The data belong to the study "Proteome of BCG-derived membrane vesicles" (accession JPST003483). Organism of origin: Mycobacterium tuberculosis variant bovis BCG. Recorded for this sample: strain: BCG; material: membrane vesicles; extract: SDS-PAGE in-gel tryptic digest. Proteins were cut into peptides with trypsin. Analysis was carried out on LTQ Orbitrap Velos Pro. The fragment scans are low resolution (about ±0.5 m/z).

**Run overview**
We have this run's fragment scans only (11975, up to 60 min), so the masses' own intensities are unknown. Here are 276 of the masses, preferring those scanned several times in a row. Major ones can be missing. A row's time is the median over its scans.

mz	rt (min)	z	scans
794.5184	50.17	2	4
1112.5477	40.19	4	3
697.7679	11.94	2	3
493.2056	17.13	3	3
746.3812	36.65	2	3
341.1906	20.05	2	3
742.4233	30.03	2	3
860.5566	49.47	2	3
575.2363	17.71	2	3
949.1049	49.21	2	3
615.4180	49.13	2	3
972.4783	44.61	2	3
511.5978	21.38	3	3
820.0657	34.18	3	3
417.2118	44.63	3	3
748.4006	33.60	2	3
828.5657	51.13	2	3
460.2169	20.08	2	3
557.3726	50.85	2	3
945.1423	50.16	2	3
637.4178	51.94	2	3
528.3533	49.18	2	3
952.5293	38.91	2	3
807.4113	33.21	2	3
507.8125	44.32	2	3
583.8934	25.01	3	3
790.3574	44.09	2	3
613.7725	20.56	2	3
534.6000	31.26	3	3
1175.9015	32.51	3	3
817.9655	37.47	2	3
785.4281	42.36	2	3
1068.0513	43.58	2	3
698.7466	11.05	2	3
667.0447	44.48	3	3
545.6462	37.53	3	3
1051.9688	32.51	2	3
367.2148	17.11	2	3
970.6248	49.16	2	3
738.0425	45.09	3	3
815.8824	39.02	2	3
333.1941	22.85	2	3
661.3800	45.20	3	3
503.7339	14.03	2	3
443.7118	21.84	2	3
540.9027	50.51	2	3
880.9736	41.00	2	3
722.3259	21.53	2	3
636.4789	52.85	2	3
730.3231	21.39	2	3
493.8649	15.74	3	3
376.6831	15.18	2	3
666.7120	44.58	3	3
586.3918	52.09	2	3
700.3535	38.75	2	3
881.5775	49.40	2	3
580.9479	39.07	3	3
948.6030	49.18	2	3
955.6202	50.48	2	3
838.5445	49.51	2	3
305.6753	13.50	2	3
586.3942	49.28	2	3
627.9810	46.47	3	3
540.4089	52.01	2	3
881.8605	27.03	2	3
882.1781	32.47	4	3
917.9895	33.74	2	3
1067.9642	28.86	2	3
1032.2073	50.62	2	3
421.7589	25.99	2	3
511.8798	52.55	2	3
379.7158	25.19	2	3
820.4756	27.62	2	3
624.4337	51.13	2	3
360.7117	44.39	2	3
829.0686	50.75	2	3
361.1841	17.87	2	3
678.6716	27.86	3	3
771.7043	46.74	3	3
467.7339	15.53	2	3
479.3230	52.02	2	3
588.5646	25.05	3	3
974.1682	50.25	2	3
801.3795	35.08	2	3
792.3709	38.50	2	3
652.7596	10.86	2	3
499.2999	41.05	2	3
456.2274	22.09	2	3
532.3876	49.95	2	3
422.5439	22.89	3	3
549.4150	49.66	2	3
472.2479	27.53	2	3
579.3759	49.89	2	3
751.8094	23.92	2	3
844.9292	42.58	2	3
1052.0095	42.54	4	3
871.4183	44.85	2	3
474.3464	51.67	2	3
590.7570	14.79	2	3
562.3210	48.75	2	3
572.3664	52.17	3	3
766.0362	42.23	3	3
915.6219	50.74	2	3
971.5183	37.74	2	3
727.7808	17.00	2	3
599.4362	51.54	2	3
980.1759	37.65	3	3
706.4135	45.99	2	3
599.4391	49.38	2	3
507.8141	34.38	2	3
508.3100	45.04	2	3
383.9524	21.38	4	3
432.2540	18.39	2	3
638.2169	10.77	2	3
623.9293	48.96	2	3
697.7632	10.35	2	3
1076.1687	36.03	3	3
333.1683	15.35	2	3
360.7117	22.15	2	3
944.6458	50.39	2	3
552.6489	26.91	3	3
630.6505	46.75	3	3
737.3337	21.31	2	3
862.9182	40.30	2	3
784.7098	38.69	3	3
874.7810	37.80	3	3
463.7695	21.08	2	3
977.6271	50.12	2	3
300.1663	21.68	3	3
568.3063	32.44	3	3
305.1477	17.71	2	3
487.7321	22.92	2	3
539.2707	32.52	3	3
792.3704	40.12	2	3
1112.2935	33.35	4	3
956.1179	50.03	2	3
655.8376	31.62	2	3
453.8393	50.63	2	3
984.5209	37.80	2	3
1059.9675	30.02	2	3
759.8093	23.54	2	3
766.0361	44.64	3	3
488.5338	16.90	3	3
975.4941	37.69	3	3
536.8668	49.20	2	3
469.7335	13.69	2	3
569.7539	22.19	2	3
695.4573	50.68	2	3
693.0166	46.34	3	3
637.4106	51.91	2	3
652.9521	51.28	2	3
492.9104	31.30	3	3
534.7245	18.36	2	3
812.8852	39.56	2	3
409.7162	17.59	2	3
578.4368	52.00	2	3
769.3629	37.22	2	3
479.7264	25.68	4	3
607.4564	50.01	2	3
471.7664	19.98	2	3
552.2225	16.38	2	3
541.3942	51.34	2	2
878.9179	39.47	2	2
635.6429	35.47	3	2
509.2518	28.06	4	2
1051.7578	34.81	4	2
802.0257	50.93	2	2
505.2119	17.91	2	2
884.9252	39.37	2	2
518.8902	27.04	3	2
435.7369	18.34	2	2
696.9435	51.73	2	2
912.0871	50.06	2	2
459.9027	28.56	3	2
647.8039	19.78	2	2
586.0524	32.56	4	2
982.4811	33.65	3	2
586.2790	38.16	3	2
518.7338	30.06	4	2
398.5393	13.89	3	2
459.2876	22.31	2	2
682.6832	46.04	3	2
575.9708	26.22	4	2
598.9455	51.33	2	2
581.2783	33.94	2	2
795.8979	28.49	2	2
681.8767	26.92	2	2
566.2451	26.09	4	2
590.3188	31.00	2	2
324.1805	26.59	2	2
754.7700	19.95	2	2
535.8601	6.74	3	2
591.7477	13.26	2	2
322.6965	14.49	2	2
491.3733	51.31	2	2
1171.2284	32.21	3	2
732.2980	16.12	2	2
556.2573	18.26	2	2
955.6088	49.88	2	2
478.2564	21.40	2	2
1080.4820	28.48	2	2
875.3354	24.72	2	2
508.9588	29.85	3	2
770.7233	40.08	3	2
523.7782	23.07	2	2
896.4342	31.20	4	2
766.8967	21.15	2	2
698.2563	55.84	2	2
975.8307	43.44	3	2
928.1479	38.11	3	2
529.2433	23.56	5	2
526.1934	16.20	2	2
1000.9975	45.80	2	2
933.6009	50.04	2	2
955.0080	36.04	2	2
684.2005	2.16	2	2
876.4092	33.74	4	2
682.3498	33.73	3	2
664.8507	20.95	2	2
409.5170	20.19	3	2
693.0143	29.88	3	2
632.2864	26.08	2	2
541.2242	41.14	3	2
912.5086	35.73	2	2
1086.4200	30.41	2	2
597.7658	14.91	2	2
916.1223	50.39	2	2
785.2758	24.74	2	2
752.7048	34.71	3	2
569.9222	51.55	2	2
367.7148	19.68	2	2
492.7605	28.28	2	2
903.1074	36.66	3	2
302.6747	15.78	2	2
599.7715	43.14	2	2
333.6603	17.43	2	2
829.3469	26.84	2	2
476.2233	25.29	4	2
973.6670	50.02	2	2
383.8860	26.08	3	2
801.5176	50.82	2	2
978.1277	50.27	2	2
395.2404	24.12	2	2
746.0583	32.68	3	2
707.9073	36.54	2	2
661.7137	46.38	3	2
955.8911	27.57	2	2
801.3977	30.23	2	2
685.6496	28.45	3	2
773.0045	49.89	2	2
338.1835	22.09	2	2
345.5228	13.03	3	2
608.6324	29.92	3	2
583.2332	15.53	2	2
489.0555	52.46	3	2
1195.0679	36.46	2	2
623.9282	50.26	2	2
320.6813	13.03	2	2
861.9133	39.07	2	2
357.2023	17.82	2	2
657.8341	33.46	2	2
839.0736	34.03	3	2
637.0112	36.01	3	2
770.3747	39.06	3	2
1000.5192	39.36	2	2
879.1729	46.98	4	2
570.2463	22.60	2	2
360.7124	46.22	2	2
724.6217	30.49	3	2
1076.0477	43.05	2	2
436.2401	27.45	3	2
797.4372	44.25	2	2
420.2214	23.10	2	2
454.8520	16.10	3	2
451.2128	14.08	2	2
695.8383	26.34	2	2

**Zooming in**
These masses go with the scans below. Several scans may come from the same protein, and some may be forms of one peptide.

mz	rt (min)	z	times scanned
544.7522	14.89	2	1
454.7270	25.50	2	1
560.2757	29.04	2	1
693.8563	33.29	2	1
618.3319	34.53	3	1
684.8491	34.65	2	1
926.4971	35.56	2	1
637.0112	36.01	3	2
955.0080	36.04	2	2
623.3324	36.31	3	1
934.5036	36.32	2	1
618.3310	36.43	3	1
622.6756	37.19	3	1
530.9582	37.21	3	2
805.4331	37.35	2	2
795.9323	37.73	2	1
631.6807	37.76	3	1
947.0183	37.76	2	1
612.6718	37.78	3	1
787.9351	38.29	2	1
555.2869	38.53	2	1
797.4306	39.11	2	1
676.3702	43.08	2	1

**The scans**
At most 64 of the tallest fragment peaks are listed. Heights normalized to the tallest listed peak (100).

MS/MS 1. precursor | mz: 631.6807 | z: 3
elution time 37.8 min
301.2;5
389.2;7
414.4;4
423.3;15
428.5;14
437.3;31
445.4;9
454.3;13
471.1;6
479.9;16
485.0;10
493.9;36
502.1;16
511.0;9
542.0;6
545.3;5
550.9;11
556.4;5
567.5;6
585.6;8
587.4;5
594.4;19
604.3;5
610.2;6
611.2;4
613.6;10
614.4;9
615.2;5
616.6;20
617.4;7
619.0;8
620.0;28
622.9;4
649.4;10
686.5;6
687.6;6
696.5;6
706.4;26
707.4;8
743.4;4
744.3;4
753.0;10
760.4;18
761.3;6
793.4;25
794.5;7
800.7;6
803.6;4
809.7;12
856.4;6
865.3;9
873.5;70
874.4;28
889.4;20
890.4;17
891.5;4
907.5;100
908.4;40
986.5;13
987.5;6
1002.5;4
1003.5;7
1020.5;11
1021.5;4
What each peak is: 389.2 y3 +LEK; 649.4 y5 +FI; 706.4 y6 +G; 793.4 y7 +S; 907.5 y8 +N; 454.3 y8(2+); 1020.5 y9 +I; 511.0 y9(2+); 567.5 y10(2+) +L; 301.2 b2 +DK(cam); 545.3 b4 +ML; 760.4 b6 +TN; 873.5 b7 +L; 437.3 b7(2+); 986.5 b8 +I; 493.9 b8(2+); 550.9 b9(2+) +N; 594.4 b10(2+) +S; 622.9 b11(2+) +G; 696.5 b12(2+) +F; 753.0 b13(2+) +I; 809.7 b14(2+) +L; 445.4 y8-18(2+); 1003.5 y9-17; 856.4 b7-17; 889.4 y15(2+) or y8-18; 707.4 y6 M+1; 761.3 b6 M+1; 794.5 y7 M+1; 874.4 b7 M+1; 908.4 y8 M+1; 987.5 b8 M+1; 1021.5 y9 M+1
Best match: DK(cam)MLTNLINSGFILEK
Probability: 0.30
Competing matches: (cam)-DKMLTNLINSGFILEK - 0.25; D(cam)KMLTNLINSGFILEK - 0.15
Positional isomers that this scan does not fully resolve.
From: Glutamine synthetase (glnA1, P9WN39), if the peptide is right

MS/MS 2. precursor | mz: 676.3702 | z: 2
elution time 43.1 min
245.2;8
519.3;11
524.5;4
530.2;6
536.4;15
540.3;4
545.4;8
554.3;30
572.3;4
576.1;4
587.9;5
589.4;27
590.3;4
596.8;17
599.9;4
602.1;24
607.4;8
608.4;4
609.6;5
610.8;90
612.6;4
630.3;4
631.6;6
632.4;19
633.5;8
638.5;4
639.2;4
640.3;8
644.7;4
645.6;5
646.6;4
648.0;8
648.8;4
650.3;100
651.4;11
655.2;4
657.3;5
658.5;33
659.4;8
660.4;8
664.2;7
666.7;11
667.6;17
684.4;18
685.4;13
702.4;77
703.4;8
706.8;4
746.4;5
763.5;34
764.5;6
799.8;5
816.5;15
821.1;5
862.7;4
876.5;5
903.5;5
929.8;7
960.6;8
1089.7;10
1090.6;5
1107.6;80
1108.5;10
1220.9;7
What each peak is: 245.2 y2 +IL; 536.4 y5 +SGF; 650.3 y6 +N; 763.5 y7 +I; 876.5 y8 +L; 589.4 b5; 702.4 b6 +I; 816.5 b7 +N; 903.5 b8 +S; 960.6 b9 +G; 1107.6 b10 +F; 519.3 y5-17; 632.4 y6-18; 746.4 y7-17; 572.3 b5-17; 684.4 b6-18; 1089.7 b10-18; 667.6 precursor-18(2+); 590.3 b5 M+1; 633.5 y6-18 M+1; 651.4 y6 M+1; 703.4 b6 M+1; 764.5 y7 M+1; 1108.5 b10 M+1
Best match: M(ox)LTNLINSGFIL
Probability: 0.99
From: Glutamine synthetase (glnA1, P9WN39)

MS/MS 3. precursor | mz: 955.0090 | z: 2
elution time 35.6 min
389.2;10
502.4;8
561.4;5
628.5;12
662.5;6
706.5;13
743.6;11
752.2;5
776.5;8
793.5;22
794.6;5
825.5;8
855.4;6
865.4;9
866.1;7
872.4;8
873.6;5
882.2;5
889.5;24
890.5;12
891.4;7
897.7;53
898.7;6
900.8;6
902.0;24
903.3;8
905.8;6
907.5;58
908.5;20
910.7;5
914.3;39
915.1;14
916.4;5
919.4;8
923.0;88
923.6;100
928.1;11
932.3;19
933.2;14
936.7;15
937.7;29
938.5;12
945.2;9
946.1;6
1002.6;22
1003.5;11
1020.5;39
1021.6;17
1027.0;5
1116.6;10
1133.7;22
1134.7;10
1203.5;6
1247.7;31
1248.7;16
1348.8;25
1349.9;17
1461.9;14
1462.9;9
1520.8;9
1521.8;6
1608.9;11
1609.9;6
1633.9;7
What each peak is: 389.2 y3 +LEK; 502.4 y4 +I; 706.5 y6 +GF; 793.5 y7 +S; 907.5 y8 +N; 1020.5 y9 +I; 1133.7 y10 +L; 1247.7 y11 +N; 1348.8 y12 +T; 1461.9 y13 +L; 1608.9 y14 +M(ox); 897.7 y15(2+) +K(cam); 561.4 b4; 662.5 b5 +T; 889.5 b7 +NL; 1002.6 b8 +I; 1116.6 b9 +N; 1203.5 b10 +S; 1520.8 b13 +GFI; 1633.9 b14 +L; 872.4 b7-17; 776.5 b6 or y7-17; 794.6 y7 M+1; 873.6 b7-17 M+1; 890.5 b7 M+1; 908.5 y8 M+1; 1003.5 b8 M+1; 1021.6 y9 M+1; 1134.7 y10 M+1; 1248.7 y11 M+1; 1349.9 y12 M+1; 1462.9 y13 M+1; 1521.8 b13 M+1; 1609.9 y14 M+1
Best match: DK(cam)M(ox)LTNLINSGFILEK
Probability: 0.50
Competing matches: (cam)-DKM(ox)LTNLINSGFILEK - 0.20; D(cam)KM(ox)LTNLINSGFILEK - 0.05
Positional isomers that this scan does not fully resolve.
From: Glutamine synthetase (glnA1, P9WN39), if the peptide is right

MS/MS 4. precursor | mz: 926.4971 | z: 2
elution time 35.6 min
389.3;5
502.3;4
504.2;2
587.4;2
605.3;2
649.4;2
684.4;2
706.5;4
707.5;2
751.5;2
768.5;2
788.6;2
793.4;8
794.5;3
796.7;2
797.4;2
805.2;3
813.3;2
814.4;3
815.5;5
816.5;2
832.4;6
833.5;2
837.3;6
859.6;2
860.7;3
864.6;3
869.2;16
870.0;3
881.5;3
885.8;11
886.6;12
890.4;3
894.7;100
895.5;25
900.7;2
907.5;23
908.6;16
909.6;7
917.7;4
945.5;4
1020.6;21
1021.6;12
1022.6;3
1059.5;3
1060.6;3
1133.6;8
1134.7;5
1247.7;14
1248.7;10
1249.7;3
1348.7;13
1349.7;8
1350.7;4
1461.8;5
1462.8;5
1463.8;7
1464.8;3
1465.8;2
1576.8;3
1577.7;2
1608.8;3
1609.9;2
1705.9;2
What each peak is: 389.3 y3 +LEK; 502.3 y4 +I; 649.4 y5 +F; 706.5 y6 +G; 793.4 y7 +S; 907.5 y8 +N; 1020.6 y9 +I; 1133.6 y10 +L; 1247.7 y11 +N; 1348.7 y12 +T; 1461.8 y13 +L; 1608.8 y14 +M(ox); 805.2 y14(2+); 869.2 y15(2+) +K; 504.2 b4; 832.4 b7 +TNL; 945.5 b8 +I; 1059.5 b9 +N; 1350.7 b12 +SGF; 1463.8 b13 +I; 1576.8 b14 +L; 1705.9 b15 +E; 890.4 y8-17; 587.4 b5-18; 814.4 b7-18; 815.5 b7-17; 707.5 y6 M+1; 794.5 y7 M+1; 816.5 b7-17 M+1; 833.5 b7 M+1; 908.6 y8 M+1; 1021.6 y9 M+1; 1134.7 y10 M+1; 1248.7 y11 M+1; 1349.7 y12 M+1; 1462.8 y13 M+1; 1464.8 b13 M+1; 1577.7 b14 M+1; 1609.9 y14 M+1
Best match: DKM(ox)LTNLINSGFILEK
Probability: 0.99
From: Glutamine synthetase (glnA1, P9WN39)

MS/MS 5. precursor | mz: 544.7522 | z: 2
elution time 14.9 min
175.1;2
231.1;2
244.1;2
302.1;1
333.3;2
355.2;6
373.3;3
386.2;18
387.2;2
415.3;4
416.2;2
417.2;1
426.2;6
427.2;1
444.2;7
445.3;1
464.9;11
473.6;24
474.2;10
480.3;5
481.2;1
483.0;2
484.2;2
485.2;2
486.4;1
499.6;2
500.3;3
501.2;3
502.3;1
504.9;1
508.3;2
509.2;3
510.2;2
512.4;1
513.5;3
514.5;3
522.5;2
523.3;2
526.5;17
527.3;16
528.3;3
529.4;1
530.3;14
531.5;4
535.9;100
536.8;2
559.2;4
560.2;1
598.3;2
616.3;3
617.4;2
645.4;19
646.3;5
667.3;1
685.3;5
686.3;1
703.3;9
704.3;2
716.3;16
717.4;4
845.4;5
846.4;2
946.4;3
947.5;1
What each peak is: 386.2 y3 +PNR; 530.3 y5 +GS; 645.4 y6 +D; 716.3 y7 +A; 845.4 y8 +E; 946.4 y9 +T; 473.6 y9(2+); 509.2 y10(2+) +A; 373.3 b4; 444.2 b5 +A; 559.2 b6 +D; 616.3 b7 +G; 703.3 b8 +S; 464.9 y9-18(2+); 355.2 b4-18; 426.2 b5-18; 685.3 b8-18; 535.9 precursor-18(2+); 387.2 y3 M+1; 427.2 b5-18 M+1; 445.3 b5 M+1; 531.5 y5 M+1; 560.2 b6 M+1; 646.3 y6 M+1; 686.3 b8-18 M+1; 704.3 b8 M+1; 717.4 y7 M+1; 846.4 y8 M+1; 947.5 y9 M+1
Best match: AATEADGSPNR
Probability: 0.99
From: Glutamine synthetase (glnA1, P9WN39)

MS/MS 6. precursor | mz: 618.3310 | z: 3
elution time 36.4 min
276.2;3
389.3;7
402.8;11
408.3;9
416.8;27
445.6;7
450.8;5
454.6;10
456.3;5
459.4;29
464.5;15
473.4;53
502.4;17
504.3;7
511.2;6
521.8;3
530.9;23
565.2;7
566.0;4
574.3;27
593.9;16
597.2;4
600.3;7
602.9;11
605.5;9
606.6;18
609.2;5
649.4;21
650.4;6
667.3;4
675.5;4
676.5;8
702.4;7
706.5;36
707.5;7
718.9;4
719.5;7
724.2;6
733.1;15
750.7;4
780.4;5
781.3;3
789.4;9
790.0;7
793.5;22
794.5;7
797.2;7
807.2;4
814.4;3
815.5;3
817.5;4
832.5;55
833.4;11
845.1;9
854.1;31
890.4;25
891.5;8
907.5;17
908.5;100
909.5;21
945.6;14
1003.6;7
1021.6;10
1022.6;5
Compared with scan 4, the neutral mass is about 0.99 Da heavier. Recurring here: that scan's b4, b7, b8, y3, y4, y5, y6 and y7.
What each peak is: 276.2 y2 +EK; 389.3 y3 +L; 502.4 y4 +I; 649.4 y5 +F; 706.5 y6 +G; 793.5 y7 +S; 908.5 y8 +N(deam); 454.6 y8(2+); 1021.6 y9 +I; 675.5 y12(2+) +TNL; 504.3 b4; 719.5 b6 +TN; 832.5 b7 +L; 416.8 b7(2+); 945.6 b8 +I; 473.4 b8(2+); 530.9 b9(2+) +N(deam); 574.3 b10(2+) +S; 602.9 b11(2+) +G; 676.5 b12(2+) +F; 733.1 b13(2+) +I; 789.4 b14(2+) +L; 854.1 b15(2+) +E; 1003.6 y9-18; 702.4 b6-17; 814.4 b7-18; 464.5 b8-18(2+); 593.9 b11-18(2+); 845.1 b15-18(2+); 650.4 y5 M+1; 707.5 y6 M+1; 794.5 y7 M+1; 833.4 b7 M+1; 909.5 y8 M+1; 1022.6 y9 M+1
Best match: DKM(ox)LTNLIN(deam)SGFILEK
Probability: 0.98
From: Glutamine synthetase (glnA1, P9WN39)

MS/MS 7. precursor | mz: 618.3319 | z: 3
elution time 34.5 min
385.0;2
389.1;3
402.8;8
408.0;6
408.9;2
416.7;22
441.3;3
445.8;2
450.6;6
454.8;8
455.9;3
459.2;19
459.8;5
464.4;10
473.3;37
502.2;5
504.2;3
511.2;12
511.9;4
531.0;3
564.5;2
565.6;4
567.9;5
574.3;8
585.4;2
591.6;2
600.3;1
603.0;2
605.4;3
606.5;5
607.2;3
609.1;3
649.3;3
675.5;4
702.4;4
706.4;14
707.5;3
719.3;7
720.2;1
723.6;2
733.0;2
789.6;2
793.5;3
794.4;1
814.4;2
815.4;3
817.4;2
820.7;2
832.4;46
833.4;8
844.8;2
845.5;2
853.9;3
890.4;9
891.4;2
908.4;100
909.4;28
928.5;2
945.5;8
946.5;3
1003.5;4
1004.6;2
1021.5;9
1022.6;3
The same precursor as scan 6, but 2 min earlier. Shared peaks include that scan's y3, y5, y6, y7, y8, y8(2+), y9 and y12(2+).
What each peak is: 389.1 y3 +LEK; 649.3 y5 +FI; 706.4 y6 +G; 793.5 y7 +S; 908.4 y8 +N(deam); 454.8 y8(2+); 1021.5 y9 +I; 511.2 y9(2+); 567.9 y10(2+) +L; 675.5 y12(2+) +TN; 504.2 b4; 719.3 b6 +TN; 832.4 b7 +L; 416.7 b7(2+); 945.5 b8 +I; 473.3 b8(2+); 574.3 b10(2+) +N(deam)S; 853.9 b15(2+); 1003.5 y9-18; 815.4 b7-17; 464.4 b8-18(2+); 707.5 y6 M+1; 720.2 b6 M+1; 794.4 y7 M+1; 833.4 b7 M+1; 909.4 y8 M+1; 946.5 b8 M+1; 1004.6 y9-18 M+1; 1022.6 y9 M+1
Best match: DKM(ox)LTNLIN(deam)SGFILEK
Probability: 0.98
From: Glutamine synthetase (glnA1, P9WN39)

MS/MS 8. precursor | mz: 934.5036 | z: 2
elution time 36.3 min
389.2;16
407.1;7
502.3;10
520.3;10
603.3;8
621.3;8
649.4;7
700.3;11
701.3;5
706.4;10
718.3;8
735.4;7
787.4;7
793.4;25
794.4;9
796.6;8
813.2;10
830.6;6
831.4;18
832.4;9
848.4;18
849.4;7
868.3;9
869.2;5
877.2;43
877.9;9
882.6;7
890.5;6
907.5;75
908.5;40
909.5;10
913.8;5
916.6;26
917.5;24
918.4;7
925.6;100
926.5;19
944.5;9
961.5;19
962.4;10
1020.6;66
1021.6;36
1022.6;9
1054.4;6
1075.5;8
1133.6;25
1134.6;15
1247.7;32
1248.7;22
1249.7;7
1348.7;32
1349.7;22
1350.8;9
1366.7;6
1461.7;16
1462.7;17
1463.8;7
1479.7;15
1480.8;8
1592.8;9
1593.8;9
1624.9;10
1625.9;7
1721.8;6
Against scan 4, this peptide measures about 16.01 Da heavier. Recurring here: that scan's y5, y6, y7, y8, y9, y10, y11 and y12. Shifted by that mass: scan 4's b4 to 520.3, b7 to 848.4, b8 to 961.5, b9 to 1075.5, b12 to 1366.7.
What each peak is: 389.2 y3 +LEK; 502.3 y4 +I; 649.4 y5 +F; 706.4 y6 +G; 793.4 y7 +S; 907.5 y8 +N; 1020.6 y9 +I; 1133.6 y10 +L; 1247.7 y11 +N; 1348.7 y12 +T; 1624.9 y14 +M(diox)L; 813.2 y14(2+); 877.2 y15(2+) +K; 407.1 b3 +DKM(diox); 520.3 b4 +L; 621.3 b5 +T; 735.4 b6 +N; 848.4 b7 +L; 961.5 b8 +I; 1075.5 b9 +N; 1366.7 b12 +SGF; 1479.7 b13 +I; 1592.8 b14 +L; 1721.8 b15 +E; 890.5 y8-17; 603.3 b5-18; 718.3 b6-17; 830.6 b7-18; 831.4 b7-17; 944.5 b8-17; 1462.7 b13-17; 1461.7 y13 or b13-18; 925.6 precursor-18(2+); 794.4 y7 M+1; 832.4 b7-17 M+1; 849.4 b7 M+1; 908.5 y8 M+1; 962.4 b8 M+1; 1021.6 y9 M+1; 1134.6 y10 M+1; 1248.7 y11 M+1; 1349.7 y12 M+1; 1463.8 b13-17 M+1; 1480.8 b13 M+1; 1593.8 b14 M+1; 1625.9 y14 M+1
Best match: DKM(diox)LTNLINSGFILEK
Probability: 0.85
From: Glutamine synthetase (glnA1, P9WN39)

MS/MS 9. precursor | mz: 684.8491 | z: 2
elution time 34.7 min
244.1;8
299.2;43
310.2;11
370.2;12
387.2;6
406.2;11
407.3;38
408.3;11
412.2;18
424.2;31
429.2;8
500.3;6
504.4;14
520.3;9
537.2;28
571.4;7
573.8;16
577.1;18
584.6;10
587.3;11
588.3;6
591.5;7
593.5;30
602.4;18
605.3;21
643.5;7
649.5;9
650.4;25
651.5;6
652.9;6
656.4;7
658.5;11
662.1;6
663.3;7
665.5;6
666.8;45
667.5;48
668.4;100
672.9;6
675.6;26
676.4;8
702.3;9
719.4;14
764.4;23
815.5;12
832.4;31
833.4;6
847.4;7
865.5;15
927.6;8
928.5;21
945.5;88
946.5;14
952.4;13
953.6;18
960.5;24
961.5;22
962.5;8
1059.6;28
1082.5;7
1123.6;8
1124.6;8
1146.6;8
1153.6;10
Compared with scan 4, this peptide measures about 483.30 Da lighter. Shared peaks include that scan's b4, b7, b8 and b9. Moved by the same mass: scan 4's y7 to 310.2 (y3 here), y8 to 424.2 (y4 here), y9 to 537.2 (y5 here), y10 to 650.4 (y6 here), y11 to 764.4 (y7 here).
What each peak is: 310.2 y3 +SGF; 424.2 y4 +N; 537.2 y5 +I; 650.4 y6 +L; 764.4 y7 +N; 865.5 y8 +T; 244.1 b2 +DK; 504.4 b4 +M(ox)L; 605.3 b5 +T; 719.4 b6 +N; 832.4 b7 +L; 945.5 b8 +I; 1059.6 b9 +N; 1146.6 b10 +S; 573.8 b10(2+); 602.4 b11(2+) +G; 406.2 y4-18; 520.3 y5-17; 847.4 y8-18; 960.5 y9-18; 587.3 b5-18; 702.3 b6-17; 815.5 b7-17; 927.6 b8-18; 928.5 b8-17; 651.5 y6 M+1; 833.4 b7 M+1; 946.5 b8 M+1
Best match: DKM(ox)LTNLINSGF
Probability: 0.99
From: Glutamine synthetase (glnA1, P9WN39)

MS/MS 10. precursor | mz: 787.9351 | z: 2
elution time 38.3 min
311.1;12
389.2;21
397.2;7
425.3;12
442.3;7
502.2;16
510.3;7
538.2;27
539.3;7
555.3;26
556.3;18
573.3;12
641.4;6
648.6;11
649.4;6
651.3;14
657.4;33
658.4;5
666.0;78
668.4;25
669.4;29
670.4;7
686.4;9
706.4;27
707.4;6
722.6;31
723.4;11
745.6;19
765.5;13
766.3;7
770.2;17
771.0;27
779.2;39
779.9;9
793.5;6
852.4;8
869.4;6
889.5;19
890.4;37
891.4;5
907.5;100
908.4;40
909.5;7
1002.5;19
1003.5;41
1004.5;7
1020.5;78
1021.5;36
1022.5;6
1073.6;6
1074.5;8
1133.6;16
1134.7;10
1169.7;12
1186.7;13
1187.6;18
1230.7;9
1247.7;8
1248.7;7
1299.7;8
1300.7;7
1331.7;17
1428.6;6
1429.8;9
Relative to scan 4, this peptide measures about 277.12 Da lighter. Shared peaks include scan 4's y4, y5, y6, y7, y8, y9, y10 and y11. Shifted by that mass: scan 4's b7 to 555.3 (b5 here), b8 to 668.4 (b6 here), b12 to 1073.6 (b10 here), b13 to 1186.7 (b11 here), b14 to 1299.7 (b12 here).
What each peak is: 389.2 y3 +LEK; 502.2 y4 +I; 649.4 y5 +F; 706.4 y6 +G; 793.5 y7 +S; 397.2 y7(2+); 907.5 y8 +N; 1020.5 y9 +I; 1133.6 y10 +L; 1247.7 y11 +N; 666.0 y12(2+) +T(-h2o); 722.6 y13(2+) +L; 442.3 b4; 555.3 b5 +L; 668.4 b6 +I; 869.4 b8 +NS; 1073.6 b10 +GF; 1186.7 b11 +I; 1299.7 b12 +L; 1428.6 b13 +E; 889.5 y8-18; 890.4 y8-17; 1002.5 y9-18; 1003.5 y9-17; 1230.7 y11-17; 311.1 b3-17; 425.3 b4-17; 538.2 b5-17; 651.3 b6-17; 852.4 b8-17; 1169.7 b11-17; 779.2 precursor-18(2+); 779.9 precursor-17(2+); 539.3 b5-17 M+1; 707.4 y6 M+1; 891.4 y8-17 M+1; 908.4 y8 M+1; 1004.5 y9-17 M+1; 1021.5 y9 M+1; 1134.7 y10 M+1; 1248.7 y11 M+1; 1300.7 b12 M+1
Best match: MLT(-h2o)NLINSGFILEK
Probability: 0.90
From: Glutamine synthetase (glnA1, P9WN39)

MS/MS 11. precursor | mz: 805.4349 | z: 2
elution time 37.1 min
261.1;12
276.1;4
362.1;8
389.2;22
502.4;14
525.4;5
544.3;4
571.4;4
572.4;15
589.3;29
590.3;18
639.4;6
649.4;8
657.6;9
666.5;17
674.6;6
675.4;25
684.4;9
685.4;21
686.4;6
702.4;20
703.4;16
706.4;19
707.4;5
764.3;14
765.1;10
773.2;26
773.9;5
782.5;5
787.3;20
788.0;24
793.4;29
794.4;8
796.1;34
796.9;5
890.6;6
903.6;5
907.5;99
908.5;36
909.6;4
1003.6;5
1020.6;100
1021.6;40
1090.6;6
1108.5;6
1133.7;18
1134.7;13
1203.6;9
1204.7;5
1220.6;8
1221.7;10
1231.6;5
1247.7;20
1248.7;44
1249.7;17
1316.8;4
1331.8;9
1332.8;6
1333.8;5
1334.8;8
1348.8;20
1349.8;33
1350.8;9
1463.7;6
Relative to scan 6, this peptide measures about 243.12 Da lighter. Recurring here: scan 6's y3, y4, y5, y6, y7, y8, y9 and y12(2+). Moved by the same mass: that scan's b4 to 261.1 (b2 here), b7 to 589.3 (b5 here), b8 to 702.4 (b6 here).
What each peak is: 276.1 y2 +EK; 389.2 y3 +L; 502.4 y4 +I; 649.4 y5 +F; 706.4 y6 +G; 793.4 y7 +S; 908.5 y8 +N(deam); 1021.6 y9 +I; 1134.7 y10 +L; 1248.7 y11 +N; 1349.8 y12 +T; 675.4 y12(2+); 261.1 b2 +M(ox)L; 362.1 b3 +T; 589.3 b5 +NL; 702.4 b6 +I; 1108.5 b10; 1221.7 b11 +I; 1334.8 b12 +L; 1463.7 b13 +E; 890.6 y8-18; 1003.6 y9-18; 1231.6 y11-17; 666.5 y12-18(2+); 571.4 b5-18; 572.4 b5-17; 684.4 b6-18; 685.4 b6-17; 1090.6 b10-18; 1203.6 b11-18; 1316.8 b12-18; 796.1 precursor-18(2+); 686.4 b6-17 M+1; 707.4 y6 M+1; 794.4 y7 M+1; 909.6 y8 M+1; 1249.7 y11 M+1; 1350.8 y12 M+1
Best match: M(ox)LTNLIN(deam)SGFILEK
Probability: 0.80
Competing matches: M(ox)LTN(deam)LINSGFILEK - 0.15
Positional isomers that this scan does not fully resolve.
From: Glutamine synthetase (glnA1, P9WN39)

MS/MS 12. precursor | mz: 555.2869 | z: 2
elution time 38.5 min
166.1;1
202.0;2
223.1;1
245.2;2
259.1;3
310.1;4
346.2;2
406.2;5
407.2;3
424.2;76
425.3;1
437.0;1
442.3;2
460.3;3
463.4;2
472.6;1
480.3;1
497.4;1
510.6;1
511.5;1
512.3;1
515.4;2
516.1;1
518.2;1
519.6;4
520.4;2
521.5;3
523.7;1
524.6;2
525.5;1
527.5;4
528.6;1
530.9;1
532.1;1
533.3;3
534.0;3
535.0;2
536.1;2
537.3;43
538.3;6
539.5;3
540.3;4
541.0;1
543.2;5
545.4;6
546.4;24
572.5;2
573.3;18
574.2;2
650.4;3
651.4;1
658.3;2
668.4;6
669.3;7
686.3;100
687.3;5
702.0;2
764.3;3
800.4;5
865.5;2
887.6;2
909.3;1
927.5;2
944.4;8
Compared with scan 9, the neutral mass is about 259.12 Da lighter. Shared peaks include scan 9's y3, y4, y5, y6 and y7. Shifted by that mass: scan 9's b6 to 460.3 (b4 here), b7 to 573.3 (b5 here), b8 to 686.3 (b6 here), b9 to 800.4 (b7 here), b10 to 887.6 (b8 here).
What each peak is: 310.1 y3 +SGF; 424.2 y4 +N; 537.3 y5 +I; 650.4 y6 +L; 764.3 y7 +N; 460.3 b4; 573.3 b5 +L; 686.3 b6 +I; 800.4 b7 +N; 887.6 b8 +S; 944.4 b9 +G; 406.2 y4-18; 442.3 b4-18; 668.4 b6-18; 669.3 b6-17; 927.5 b9-17; 546.4 precursor-18(2+); 425.3 y4 M+1; 538.3 y5 M+1; 574.2 b5 M+1; 651.4 y6 M+1; 687.3 b6 M+1
Best match: MLTNLINSGF
Probability: 0.99
From: Glutamine synthetase (glnA1, P9WN39)

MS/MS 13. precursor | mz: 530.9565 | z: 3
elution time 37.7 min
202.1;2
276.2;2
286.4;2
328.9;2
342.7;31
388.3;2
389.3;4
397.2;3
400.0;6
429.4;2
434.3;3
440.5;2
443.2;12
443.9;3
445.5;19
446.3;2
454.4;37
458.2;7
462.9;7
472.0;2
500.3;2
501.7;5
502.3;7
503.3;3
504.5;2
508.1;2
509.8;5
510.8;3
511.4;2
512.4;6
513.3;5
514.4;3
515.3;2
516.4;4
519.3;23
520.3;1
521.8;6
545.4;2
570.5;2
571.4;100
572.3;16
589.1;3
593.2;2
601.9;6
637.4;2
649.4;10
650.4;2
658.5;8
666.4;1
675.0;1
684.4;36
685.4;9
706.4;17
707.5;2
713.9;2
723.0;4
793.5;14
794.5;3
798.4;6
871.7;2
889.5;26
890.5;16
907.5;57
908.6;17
Compared with scan 10, the neutral mass is about 15.99 Da heavier. The peaks in common include scan 10's y3, y4, y5, y6, y7, y7(2+) and y8. Shifted by that mass: scan 10's b4 to 458.2, b5 to 571.4, b6 to 684.4.
What each peak is: 276.2 y2 +EK; 389.3 y3 +L; 502.3 y4 +I; 649.4 y5 +F; 706.4 y6 +G; 793.5 y7 +S; 397.2 y7(2+); 907.5 y8 +N; 454.4 y8(2+); 458.2 b4; 571.4 b5 +L; 684.4 b6 +I; 342.7 b6(2+); 798.4 b7 +N; 443.2 b8(2+) +S; 545.4 b10(2+) +GF; 601.9 b11(2+) +I; 658.5 b12(2+) +L; 388.3 y7-18(2+); 889.5 y8-18; 445.5 y8-18(2+); 572.3 b5 M+1; 650.4 y5 M+1; 685.4 b6 M+1; 707.5 y6 M+1; 794.5 y7 M+1; 890.5 y8-18 M+1; 908.6 y8 M+1
Best match: M(ox)LT(-h2o)NLINSGFILEK
Probability: 0.80
From: Glutamine synthetase (glnA1, P9WN39), if the peptide is right

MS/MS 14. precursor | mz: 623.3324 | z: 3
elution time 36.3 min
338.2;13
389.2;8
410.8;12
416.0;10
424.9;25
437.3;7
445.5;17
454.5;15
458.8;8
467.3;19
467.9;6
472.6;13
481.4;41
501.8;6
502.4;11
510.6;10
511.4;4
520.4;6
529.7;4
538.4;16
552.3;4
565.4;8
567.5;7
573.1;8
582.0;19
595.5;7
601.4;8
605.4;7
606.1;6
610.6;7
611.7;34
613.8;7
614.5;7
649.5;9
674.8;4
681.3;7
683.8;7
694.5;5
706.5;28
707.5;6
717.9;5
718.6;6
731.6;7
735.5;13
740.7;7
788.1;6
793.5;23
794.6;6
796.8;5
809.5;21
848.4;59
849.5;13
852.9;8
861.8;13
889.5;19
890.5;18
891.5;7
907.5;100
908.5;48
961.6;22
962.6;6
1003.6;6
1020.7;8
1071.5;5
Same neutral mass as scan 8, at another charge and at about the same time. The peaks in common include that scan's b7, b8, y4, y5, y6, y7, y8 and y9.
What each peak is: 502.4 y4; 649.5 y5 +F; 706.5 y6 +G; 793.5 y7 +S; 907.5 y8 +N; 454.5 y8(2+); 1020.7 y9 +I; 567.5 y10(2+) +L; 520.4 b4; 735.5 b6 +TN; 848.4 b7 +L; 424.9 b7(2+); 961.6 b8 +I; 481.4 b8(2+); 538.4 b9(2+) +N; 582.0 b10(2+) +S; 740.7 b13(2+) +GFI; 861.8 b15(2+) +LE; 889.5 y8-18; 445.5 y8-18(2+); 1003.6 y9-17; 573.1 b10-18(2+); 601.4 b11-18(2+); 389.2 y3 or b3-18; 707.5 y6 M+1; 794.6 y7 M+1; 849.5 b7 M+1; 908.5 y8 M+1; 962.6 b8 M+1
Best match: DKM(diox)LTNLINSGFILEK
Probability: 0.85
From: Glutamine synthetase (glnA1, P9WN39)

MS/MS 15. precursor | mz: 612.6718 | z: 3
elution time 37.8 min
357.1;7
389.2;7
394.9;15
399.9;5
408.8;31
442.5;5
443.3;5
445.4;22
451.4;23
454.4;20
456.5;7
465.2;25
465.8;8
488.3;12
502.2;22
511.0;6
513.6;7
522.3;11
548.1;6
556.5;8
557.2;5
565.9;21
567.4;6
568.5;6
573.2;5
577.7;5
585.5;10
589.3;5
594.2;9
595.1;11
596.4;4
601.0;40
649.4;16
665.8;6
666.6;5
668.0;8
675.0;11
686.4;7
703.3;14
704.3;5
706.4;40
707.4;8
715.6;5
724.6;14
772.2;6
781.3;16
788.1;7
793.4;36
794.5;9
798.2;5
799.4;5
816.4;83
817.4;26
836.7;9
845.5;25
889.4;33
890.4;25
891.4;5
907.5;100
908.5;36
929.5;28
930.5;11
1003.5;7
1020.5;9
Against scan 4, this peptide measures about 15.99 Da lighter. The peaks in common include scan 4's y3, y5, y6, y7, y8 and y9. Moved by the same mass: scan 4's b4 to 488.3, b7 to 816.4, b8 to 929.5.
What each peak is: 389.2 y3 +LEK; 649.4 y5 +FI; 706.4 y6 +G; 793.4 y7 +S; 907.5 y8 +N; 454.4 y8(2+); 1020.5 y9 +I; 511.0 y9(2+); 567.4 y10(2+) +L; 675.0 y12(2+) +TN; 488.3 b4; 589.3 b5 +T; 703.3 b6 +N; 816.4 b7 +L; 408.8 b7(2+); 929.5 b8 +I; 465.2 b8(2+); 522.3 b9(2+) +N; 565.9 b10(2+) +S; 594.2 b11(2+) +G; 668.0 b12(2+) +F; 724.6 b13(2+) +I; 781.3 b14(2+) +L; 845.5 b15(2+) +E; 445.4 y8-18(2+); 1003.5 y9-17; 357.1 b3-18; 686.4 b6-17; 585.5 b11-18(2+); 704.3 b6 M+1; 707.4 y6 M+1; 794.5 y7 M+1; 817.4 b7 M+1; 908.5 y8 M+1; 930.5 b8 M+1
Best match: DKMLTNLINSGFILEK
Probability: 0.99
From: Glutamine synthetase (glnA1, P9WN39)

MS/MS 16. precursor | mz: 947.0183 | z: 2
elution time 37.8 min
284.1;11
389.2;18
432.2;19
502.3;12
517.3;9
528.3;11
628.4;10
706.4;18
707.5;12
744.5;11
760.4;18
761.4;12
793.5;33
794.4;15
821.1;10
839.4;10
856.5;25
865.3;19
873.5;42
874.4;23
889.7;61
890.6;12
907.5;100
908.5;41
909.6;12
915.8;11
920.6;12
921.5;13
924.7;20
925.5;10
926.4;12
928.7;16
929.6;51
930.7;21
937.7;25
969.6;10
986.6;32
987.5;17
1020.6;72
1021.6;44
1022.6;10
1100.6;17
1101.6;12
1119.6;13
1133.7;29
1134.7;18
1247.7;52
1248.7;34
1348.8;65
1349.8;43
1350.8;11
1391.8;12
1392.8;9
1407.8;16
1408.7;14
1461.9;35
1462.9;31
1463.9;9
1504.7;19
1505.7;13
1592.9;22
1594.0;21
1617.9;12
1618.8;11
What each peak is: 389.2 y3 +LEK; 502.3 y4 +I; 706.4 y6 +GF; 793.5 y7 +S; 907.5 y8 +N; 1020.6 y9 +I; 1133.7 y10 +L; 1247.7 y11 +N; 1348.8 y12 +T; 1461.9 y13 +L; 1592.9 y14 +M; 432.2 b3 +(cam)-DKM; 760.4 b6 +LTN; 873.5 b7 +L; 986.6 b8 +I; 1100.6 b9 +N; 1391.8 b12 +SGF; 1504.7 b13 +I; 1617.9 b14 +L; 284.1 b2-17; 528.3 b4-17; 628.4 b5-18; 856.5 b7-17; 517.3 a4; 794.4 y7 M+1; 874.4 b7 M+1; 908.5 y8 M+1; 987.5 b8 M+1; 1021.6 y9 M+1; 1101.6 b9 M+1; 1134.7 y10 M+1; 1248.7 y11 M+1; 1349.8 y12 M+1; 1392.8 b12 M+1; 1462.9 y13 M+1; 1505.7 b13 M+1; 1594.0 y14 M+1; 1618.8 b14 M+1
Best match: (cam)-DKMLTNLINSGFILEK
Probability: 0.45
Competing matches: DK(cam)MLTNLINSGFILEK - 0.25
Positional isomers that this scan does not fully resolve.
From: Glutamine synthetase (glnA1, P9WN39), if the peptide is right

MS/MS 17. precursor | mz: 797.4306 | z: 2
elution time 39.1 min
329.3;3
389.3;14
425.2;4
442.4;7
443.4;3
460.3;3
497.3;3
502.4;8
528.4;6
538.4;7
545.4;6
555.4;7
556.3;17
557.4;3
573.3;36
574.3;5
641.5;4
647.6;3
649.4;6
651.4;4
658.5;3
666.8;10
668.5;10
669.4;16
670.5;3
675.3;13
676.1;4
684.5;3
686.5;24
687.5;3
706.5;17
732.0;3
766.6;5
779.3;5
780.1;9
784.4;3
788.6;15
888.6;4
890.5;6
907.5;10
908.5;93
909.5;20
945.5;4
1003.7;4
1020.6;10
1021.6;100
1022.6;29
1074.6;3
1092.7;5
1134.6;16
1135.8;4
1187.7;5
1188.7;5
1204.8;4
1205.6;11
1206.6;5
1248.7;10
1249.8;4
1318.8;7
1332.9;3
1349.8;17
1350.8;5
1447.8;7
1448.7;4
Relative to scan 10, this peptide measures about 18.99 Da heavier. Shared peaks include that scan's y3, y4, y5 and y6. Moved by the same mass: scan 10's b8 to 888.6, b10 to 1092.7, b11 to 1205.6, b12 to 1318.8, b13 to 1447.8.
What each peak is: 389.3 y3 +LEK; 502.4 y4 +I; 649.4 y5 +F; 706.5 y6 +G; 908.5 y8 +N(deam)S; 1021.6 y9 +I; 1134.6 y10 +L; 1248.7 y11 +N; 1349.8 y12 +T; 675.3 y12(2+); 732.0 y13(2+) +L; 460.3 b4; 573.3 b5 +L; 686.5 b6 +I; 888.6 b8 +N(deam)S; 945.5 b9 +G; 1092.7 b10 +F; 1205.6 b11 +I; 1318.8 b12 +L; 1447.8 b13 +E; 890.5 y8-18; 1003.7 y9-18; 442.4 b4-18; 555.4 b5-18; 556.3 b5-17; 668.5 b6-18; 669.4 b6-17; 784.4 b7-17; 1074.6 b10-18; 1187.7 b11-18; 545.4 a5; 658.5 a6; 788.6 precursor-18(2+); 557.4 b5-17 M+1; 574.3 b5 M+1; 670.5 b6-17 M+1; 687.5 b6 M+1; 909.5 y8 M+1; 1022.6 y9 M+1; 1135.8 y10 M+1; 1206.6 b11 M+1; 1249.8 y11 M+1; 1350.8 y12 M+1; 1448.7 b13 M+1
Best match: MLTNLIN(deam)SGFILEK
Probability: 0.98
From: Glutamine synthetase (glnA1, P9WN39)

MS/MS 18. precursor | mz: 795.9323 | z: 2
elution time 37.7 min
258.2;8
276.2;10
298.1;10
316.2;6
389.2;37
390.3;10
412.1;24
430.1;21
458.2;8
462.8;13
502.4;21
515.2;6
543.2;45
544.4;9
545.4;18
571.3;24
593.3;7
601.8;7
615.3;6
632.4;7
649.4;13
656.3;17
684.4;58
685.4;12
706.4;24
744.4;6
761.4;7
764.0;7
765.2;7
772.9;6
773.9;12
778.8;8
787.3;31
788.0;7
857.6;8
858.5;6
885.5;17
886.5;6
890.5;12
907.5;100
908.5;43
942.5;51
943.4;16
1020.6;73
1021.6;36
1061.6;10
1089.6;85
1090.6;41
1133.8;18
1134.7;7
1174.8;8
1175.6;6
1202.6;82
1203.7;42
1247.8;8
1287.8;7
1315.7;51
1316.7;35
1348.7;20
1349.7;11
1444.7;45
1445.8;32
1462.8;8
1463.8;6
Against scan 10, this peptide measures about 15.99 Da heavier. The peaks in common include that scan's y3, y4, y5, y6, y8, y9, y10 and y11. Moved by the same mass: scan 10's b4 to 458.2, b5 to 571.3, b6 to 684.4, b8 to 885.5, b10 to 1089.6.
What each peak is: 276.2 y2 +EK; 389.2 y3 +L; 502.4 y4 +I; 649.4 y5 +F; 706.4 y6 +G; 907.5 y8 +NS; 1020.6 y9 +I; 1133.8 y10 +L; 1247.8 y11 +N; 458.2 b4; 571.3 b5 +L; 684.4 b6 +I; 885.5 b8 +NS; 942.5 b9 +G; 1089.6 b10 +F; 1202.6 b11 +I; 1315.7 b12 +L; 1444.7 b13 +E; 258.2 y2-18; 632.4 y5-17; 890.5 y8-17; 615.3 y11-18(2+); 316.2 a3; 430.1 a4; 656.3 a6; 1061.6 a10; 1287.8 a12; 787.3 precursor-18(2+); 390.3 y3 M+1; 685.4 b6 M+1; 886.5 b8 M+1; 908.5 y8 M+1; 943.4 b9 M+1; 1021.6 y9 M+1; 1090.6 b10 M+1; 1134.7 y10 M+1; 1203.7 b11 M+1; 1316.7 b12 M+1; 1445.8 b13 M+1
Best match: M(ox)LT(-h2o)NLINSGFILEK
Probability: 0.70
From: Glutamine synthetase (glnA1, P9WN39), if the peptide is right

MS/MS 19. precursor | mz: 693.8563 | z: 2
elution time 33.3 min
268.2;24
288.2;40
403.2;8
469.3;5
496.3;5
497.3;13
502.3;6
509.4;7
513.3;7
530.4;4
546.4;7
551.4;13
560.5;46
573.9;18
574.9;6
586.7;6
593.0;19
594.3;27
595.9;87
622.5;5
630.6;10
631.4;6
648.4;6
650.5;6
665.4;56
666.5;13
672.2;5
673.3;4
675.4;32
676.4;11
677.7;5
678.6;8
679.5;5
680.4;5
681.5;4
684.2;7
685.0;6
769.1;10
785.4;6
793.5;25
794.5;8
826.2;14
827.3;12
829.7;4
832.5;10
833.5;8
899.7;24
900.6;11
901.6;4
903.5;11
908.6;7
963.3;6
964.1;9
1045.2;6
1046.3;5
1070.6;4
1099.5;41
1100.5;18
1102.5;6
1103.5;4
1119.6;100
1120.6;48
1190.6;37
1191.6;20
What each peak is: 288.2 y2 +LR; 403.2 y3 +D; 502.3 y4 +V; 665.4 y5 +Y; 793.5 y6 +Q; 908.6 y7 +D; 1119.6 y9 +PN; 560.5 y9(2+); 1190.6 y10 +A; 595.9 y10(2+); 268.2 b3 +PVA; 594.3 b6 +PND; 1099.5 b10; 648.4 y5-17; 1102.5 y9-17; 551.4 y9-18(2+); 666.5 y5 M+1; 794.5 y6 M+1; 1100.5 b10 M+1; 1103.5 y9-17 M+1; 1120.6 y9 M+1; 1191.6 y10 M+1
Best match: PVAPNDQYVDLR
Probability: 0.99
From: Glutamine synthetase (glnA1, P9WN39)

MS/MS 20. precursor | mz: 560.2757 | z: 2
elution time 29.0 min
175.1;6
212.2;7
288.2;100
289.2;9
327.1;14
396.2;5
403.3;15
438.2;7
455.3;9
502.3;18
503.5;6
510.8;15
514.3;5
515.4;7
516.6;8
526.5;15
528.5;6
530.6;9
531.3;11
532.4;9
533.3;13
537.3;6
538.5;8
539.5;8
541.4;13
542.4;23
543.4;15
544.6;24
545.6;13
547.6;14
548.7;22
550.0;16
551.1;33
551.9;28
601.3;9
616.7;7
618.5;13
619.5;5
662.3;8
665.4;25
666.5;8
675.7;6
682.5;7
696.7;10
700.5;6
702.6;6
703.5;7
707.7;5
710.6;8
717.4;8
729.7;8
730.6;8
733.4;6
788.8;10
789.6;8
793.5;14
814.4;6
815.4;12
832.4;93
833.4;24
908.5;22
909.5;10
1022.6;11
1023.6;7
Compared with scan 19, this peptide measures about 267.16 Da lighter. Shared peaks include scan 19's y2, y3, y4, y5, y6 and y7. Shifted by that mass: that scan's b6 to 327.1 (b3 here), b10 to 832.4 (b7 here).
What each peak is: 175.1 y1 +R; 288.2 y2 +L; 403.3 y3 +D; 502.3 y4 +V; 665.4 y5 +Y; 793.5 y6 +Q; 908.5 y7 +D; 1022.6 y8 +N; 212.2 b2 +PN; 327.1 b3 +D; 455.3 b4 +Q; 717.4 b6 +YV; 832.4 b7 +D; 438.2 b4-17; 601.3 b5-17; 814.4 b7-18; 815.4 b7-17; 551.1 precursor-18(2+); 503.5 y4 M+1; 666.5 y5 M+1; 833.4 b7 M+1; 909.5 y7 M+1; 1023.6 y8 M+1
Best match: PNDQYVDLR
Probability: 0.99
From: Glutamine synthetase (glnA1, P9WN39)

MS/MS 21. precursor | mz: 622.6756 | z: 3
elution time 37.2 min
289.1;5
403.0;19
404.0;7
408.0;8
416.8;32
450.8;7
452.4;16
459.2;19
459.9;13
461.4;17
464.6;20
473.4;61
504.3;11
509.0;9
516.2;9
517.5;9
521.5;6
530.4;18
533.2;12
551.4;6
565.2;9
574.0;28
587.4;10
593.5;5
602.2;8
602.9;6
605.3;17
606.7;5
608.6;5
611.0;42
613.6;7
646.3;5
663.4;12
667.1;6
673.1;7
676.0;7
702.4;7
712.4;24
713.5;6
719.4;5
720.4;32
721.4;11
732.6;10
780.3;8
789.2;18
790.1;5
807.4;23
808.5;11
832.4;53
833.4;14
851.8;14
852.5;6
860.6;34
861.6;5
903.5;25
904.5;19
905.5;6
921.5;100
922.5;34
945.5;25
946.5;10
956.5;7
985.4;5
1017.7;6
Relative to scan 4, this peptide measures about 14.03 Da heavier. Recurring here: that scan's b4, b7 and b8. Moved by the same mass: scan 4's y4 to 516.2, y5 to 663.4, y6 to 720.4, y7 to 807.4, y8 to 921.5.
What each peak is: 516.2 y4; 663.4 y5 +F; 720.4 y6 +G; 807.4 y7 +S; 921.5 y8 +N; 461.4 y8(2+); 504.3 b4; 605.3 b5 +T; 719.4 b6 +N; 832.4 b7 +L; 416.8 b7(2+); 945.5 b8 +I; 473.4 b8(2+); 530.4 b9(2+) +N; 574.0 b10(2+) +S; 602.2 b11(2+) +G; 676.0 b12(2+) +F; 732.6 b13(2+) +I; 789.2 b14(2+) +L; 860.6 b15(2+) +E(me); 903.5 y8-18; 452.4 y8-18(2+); 721.4 y6 M+1; 808.5 y7 M+1; 833.4 b7 M+1; 922.5 y8 M+1; 946.5 b8 M+1
Best match: DKM(ox)LTNLINSGFILE(me)K
Probability: 0.85
From: Glutamine synthetase (glnA1, P9WN39)

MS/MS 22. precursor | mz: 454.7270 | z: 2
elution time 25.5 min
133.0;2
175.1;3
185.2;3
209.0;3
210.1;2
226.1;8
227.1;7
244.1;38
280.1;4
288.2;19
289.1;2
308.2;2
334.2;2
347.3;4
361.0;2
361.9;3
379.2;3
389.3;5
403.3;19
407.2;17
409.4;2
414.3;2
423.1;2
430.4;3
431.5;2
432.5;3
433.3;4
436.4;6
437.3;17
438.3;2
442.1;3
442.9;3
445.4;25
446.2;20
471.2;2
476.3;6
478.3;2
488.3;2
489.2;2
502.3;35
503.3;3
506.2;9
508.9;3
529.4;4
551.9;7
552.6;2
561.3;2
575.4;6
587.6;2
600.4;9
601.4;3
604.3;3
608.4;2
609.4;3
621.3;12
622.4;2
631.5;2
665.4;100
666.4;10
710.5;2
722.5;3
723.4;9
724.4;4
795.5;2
Compared with scan 20, this peptide measures about 211.10 Da lighter. Shared peaks include that scan's y1, y2, y3, y4 and y5. Moved by the same mass: scan 20's b4 to 244.1 (b2 here), b6 to 506.2 (b4 here), b7 to 621.3 (b5 here).
What each peak is: 175.1 y1 +R; 288.2 y2 +L; 403.3 y3 +D; 502.3 y4 +V; 665.4 y5 +Y; 244.1 b2 +DQ; 407.2 b3 +Y; 506.2 b4 +V; 621.3 b5 +D; 226.1 b2-18; 389.3 b3-18; 604.3 b5-17; 379.2 a3; 503.3 y4 M+1; 622.4 b5 M+1; 666.4 y5 M+1
Best match: DQYVDLR
Probability: 0.99
From: Glutamine synthetase (glnA1, P9WN39)

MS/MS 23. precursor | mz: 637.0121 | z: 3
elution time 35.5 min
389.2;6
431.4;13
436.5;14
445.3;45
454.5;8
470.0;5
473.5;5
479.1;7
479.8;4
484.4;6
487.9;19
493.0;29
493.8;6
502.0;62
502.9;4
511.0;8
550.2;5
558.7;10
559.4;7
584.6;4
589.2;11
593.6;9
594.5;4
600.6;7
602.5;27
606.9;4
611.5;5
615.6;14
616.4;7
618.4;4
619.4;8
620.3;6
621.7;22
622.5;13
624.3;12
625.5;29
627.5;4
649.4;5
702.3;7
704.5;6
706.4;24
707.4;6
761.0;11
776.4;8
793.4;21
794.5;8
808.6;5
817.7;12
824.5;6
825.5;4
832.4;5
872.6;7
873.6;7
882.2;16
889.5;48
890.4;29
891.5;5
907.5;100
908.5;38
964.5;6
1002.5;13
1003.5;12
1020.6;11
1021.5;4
What each peak is: 649.4 y5; 706.4 y6 +G; 793.4 y7 +S; 907.5 y8 +N; 454.5 y8(2+); 1020.6 y9 +I; 511.0 y9(2+); 624.3 y11(2+) +NL; 776.4 b6; 889.5 b7 +L; 445.3 b7(2+); 1002.5 b8 +I; 502.0 b8(2+); 602.5 b10(2+) +NS; 704.5 b12(2+) +GF; 761.0 b13(2+) +I; 817.7 b14(2+) +L; 882.2 b15(2+) +E; 707.4 y6 M+1; 794.5 y7 M+1; 890.4 b7 M+1; 908.5 y8 M+1; 1021.5 y9 M+1
Best match: (cam)-DKM(ox)LTNLINSGFILEK
Probability: 0.35
Competing matches: DK(cam)M(ox)LTNLINSGFILEK - 0.20; D(cam)KM(ox)LTNLINSGFILEK - 0.10
Positional isomers that this scan does not fully resolve.
From: Glutamine synthetase (glnA1, P9WN39), if the peptide is right

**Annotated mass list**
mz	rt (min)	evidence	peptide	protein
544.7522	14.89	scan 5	AATEADGSPNR	glnA1
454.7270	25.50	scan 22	DQYVDLR	glnA1
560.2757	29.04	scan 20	PNDQYVDLR	glnA1
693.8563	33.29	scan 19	PVAPNDQYVDLR	glnA1
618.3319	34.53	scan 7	DKM(ox)LTNLIN(deam)SGFILEK	glnA1
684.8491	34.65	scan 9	DKM(ox)LTNLINSGF	glnA1
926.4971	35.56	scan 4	DKM(ox)LTNLINSGFILEK	glnA1
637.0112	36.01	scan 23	(cam)-DKM(ox)LTNLINSGFILEK (only a guess)	glnA1, if the peptide is right
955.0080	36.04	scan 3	DK(cam)M(ox)LTNLINSGFILEK (only a guess)	glnA1, if the peptide is right
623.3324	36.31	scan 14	DKM(diox)LTNLINSGFILEK	glnA1
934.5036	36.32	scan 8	DKM(diox)LTNLINSGFILEK	glnA1
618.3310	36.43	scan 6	DKM(ox)LTNLIN(deam)SGFILEK	glnA1
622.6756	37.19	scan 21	DKM(ox)LTNLINSGFILE(me)K	glnA1
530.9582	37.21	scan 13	M(ox)LT(-h2o)NLINSGFILEK (uncertain)	glnA1, if the peptide is right
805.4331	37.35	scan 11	M(ox)LTNLIN(deam)SGFILEK (site uncertain)	glnA1
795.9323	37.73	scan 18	M(ox)LT(-h2o)NLINSGFILEK (uncertain)	glnA1, if the peptide is right
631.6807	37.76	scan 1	DK(cam)MLTNLINSGFILEK (only a guess)	glnA1, if the peptide is right
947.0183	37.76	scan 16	(cam)-DKMLTNLINSGFILEK (only a guess)	glnA1, if the peptide is right
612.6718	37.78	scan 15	DKMLTNLINSGFILEK	glnA1
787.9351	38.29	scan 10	MLT(-h2o)NLINSGFILEK	glnA1
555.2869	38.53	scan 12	MLTNLINSGF	glnA1
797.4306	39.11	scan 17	MLTNLIN(deam)SGFILEK	glnA1
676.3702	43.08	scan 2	M(ox)LTNLINSGFIL	glnA1

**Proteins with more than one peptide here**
- Scans 2, 4, 5, 6, 7, 8, 9, 10, 11, 12, 14, 15, 17, 19, 20, 21 and 22: 9 peptides of Glutamine synthetase (glnA1, P9WN39). These scans cover residues 166-176 and 188-215 of its 478 residues. Scans 1, 3, 13, 16, 18 and 23 may belong here too.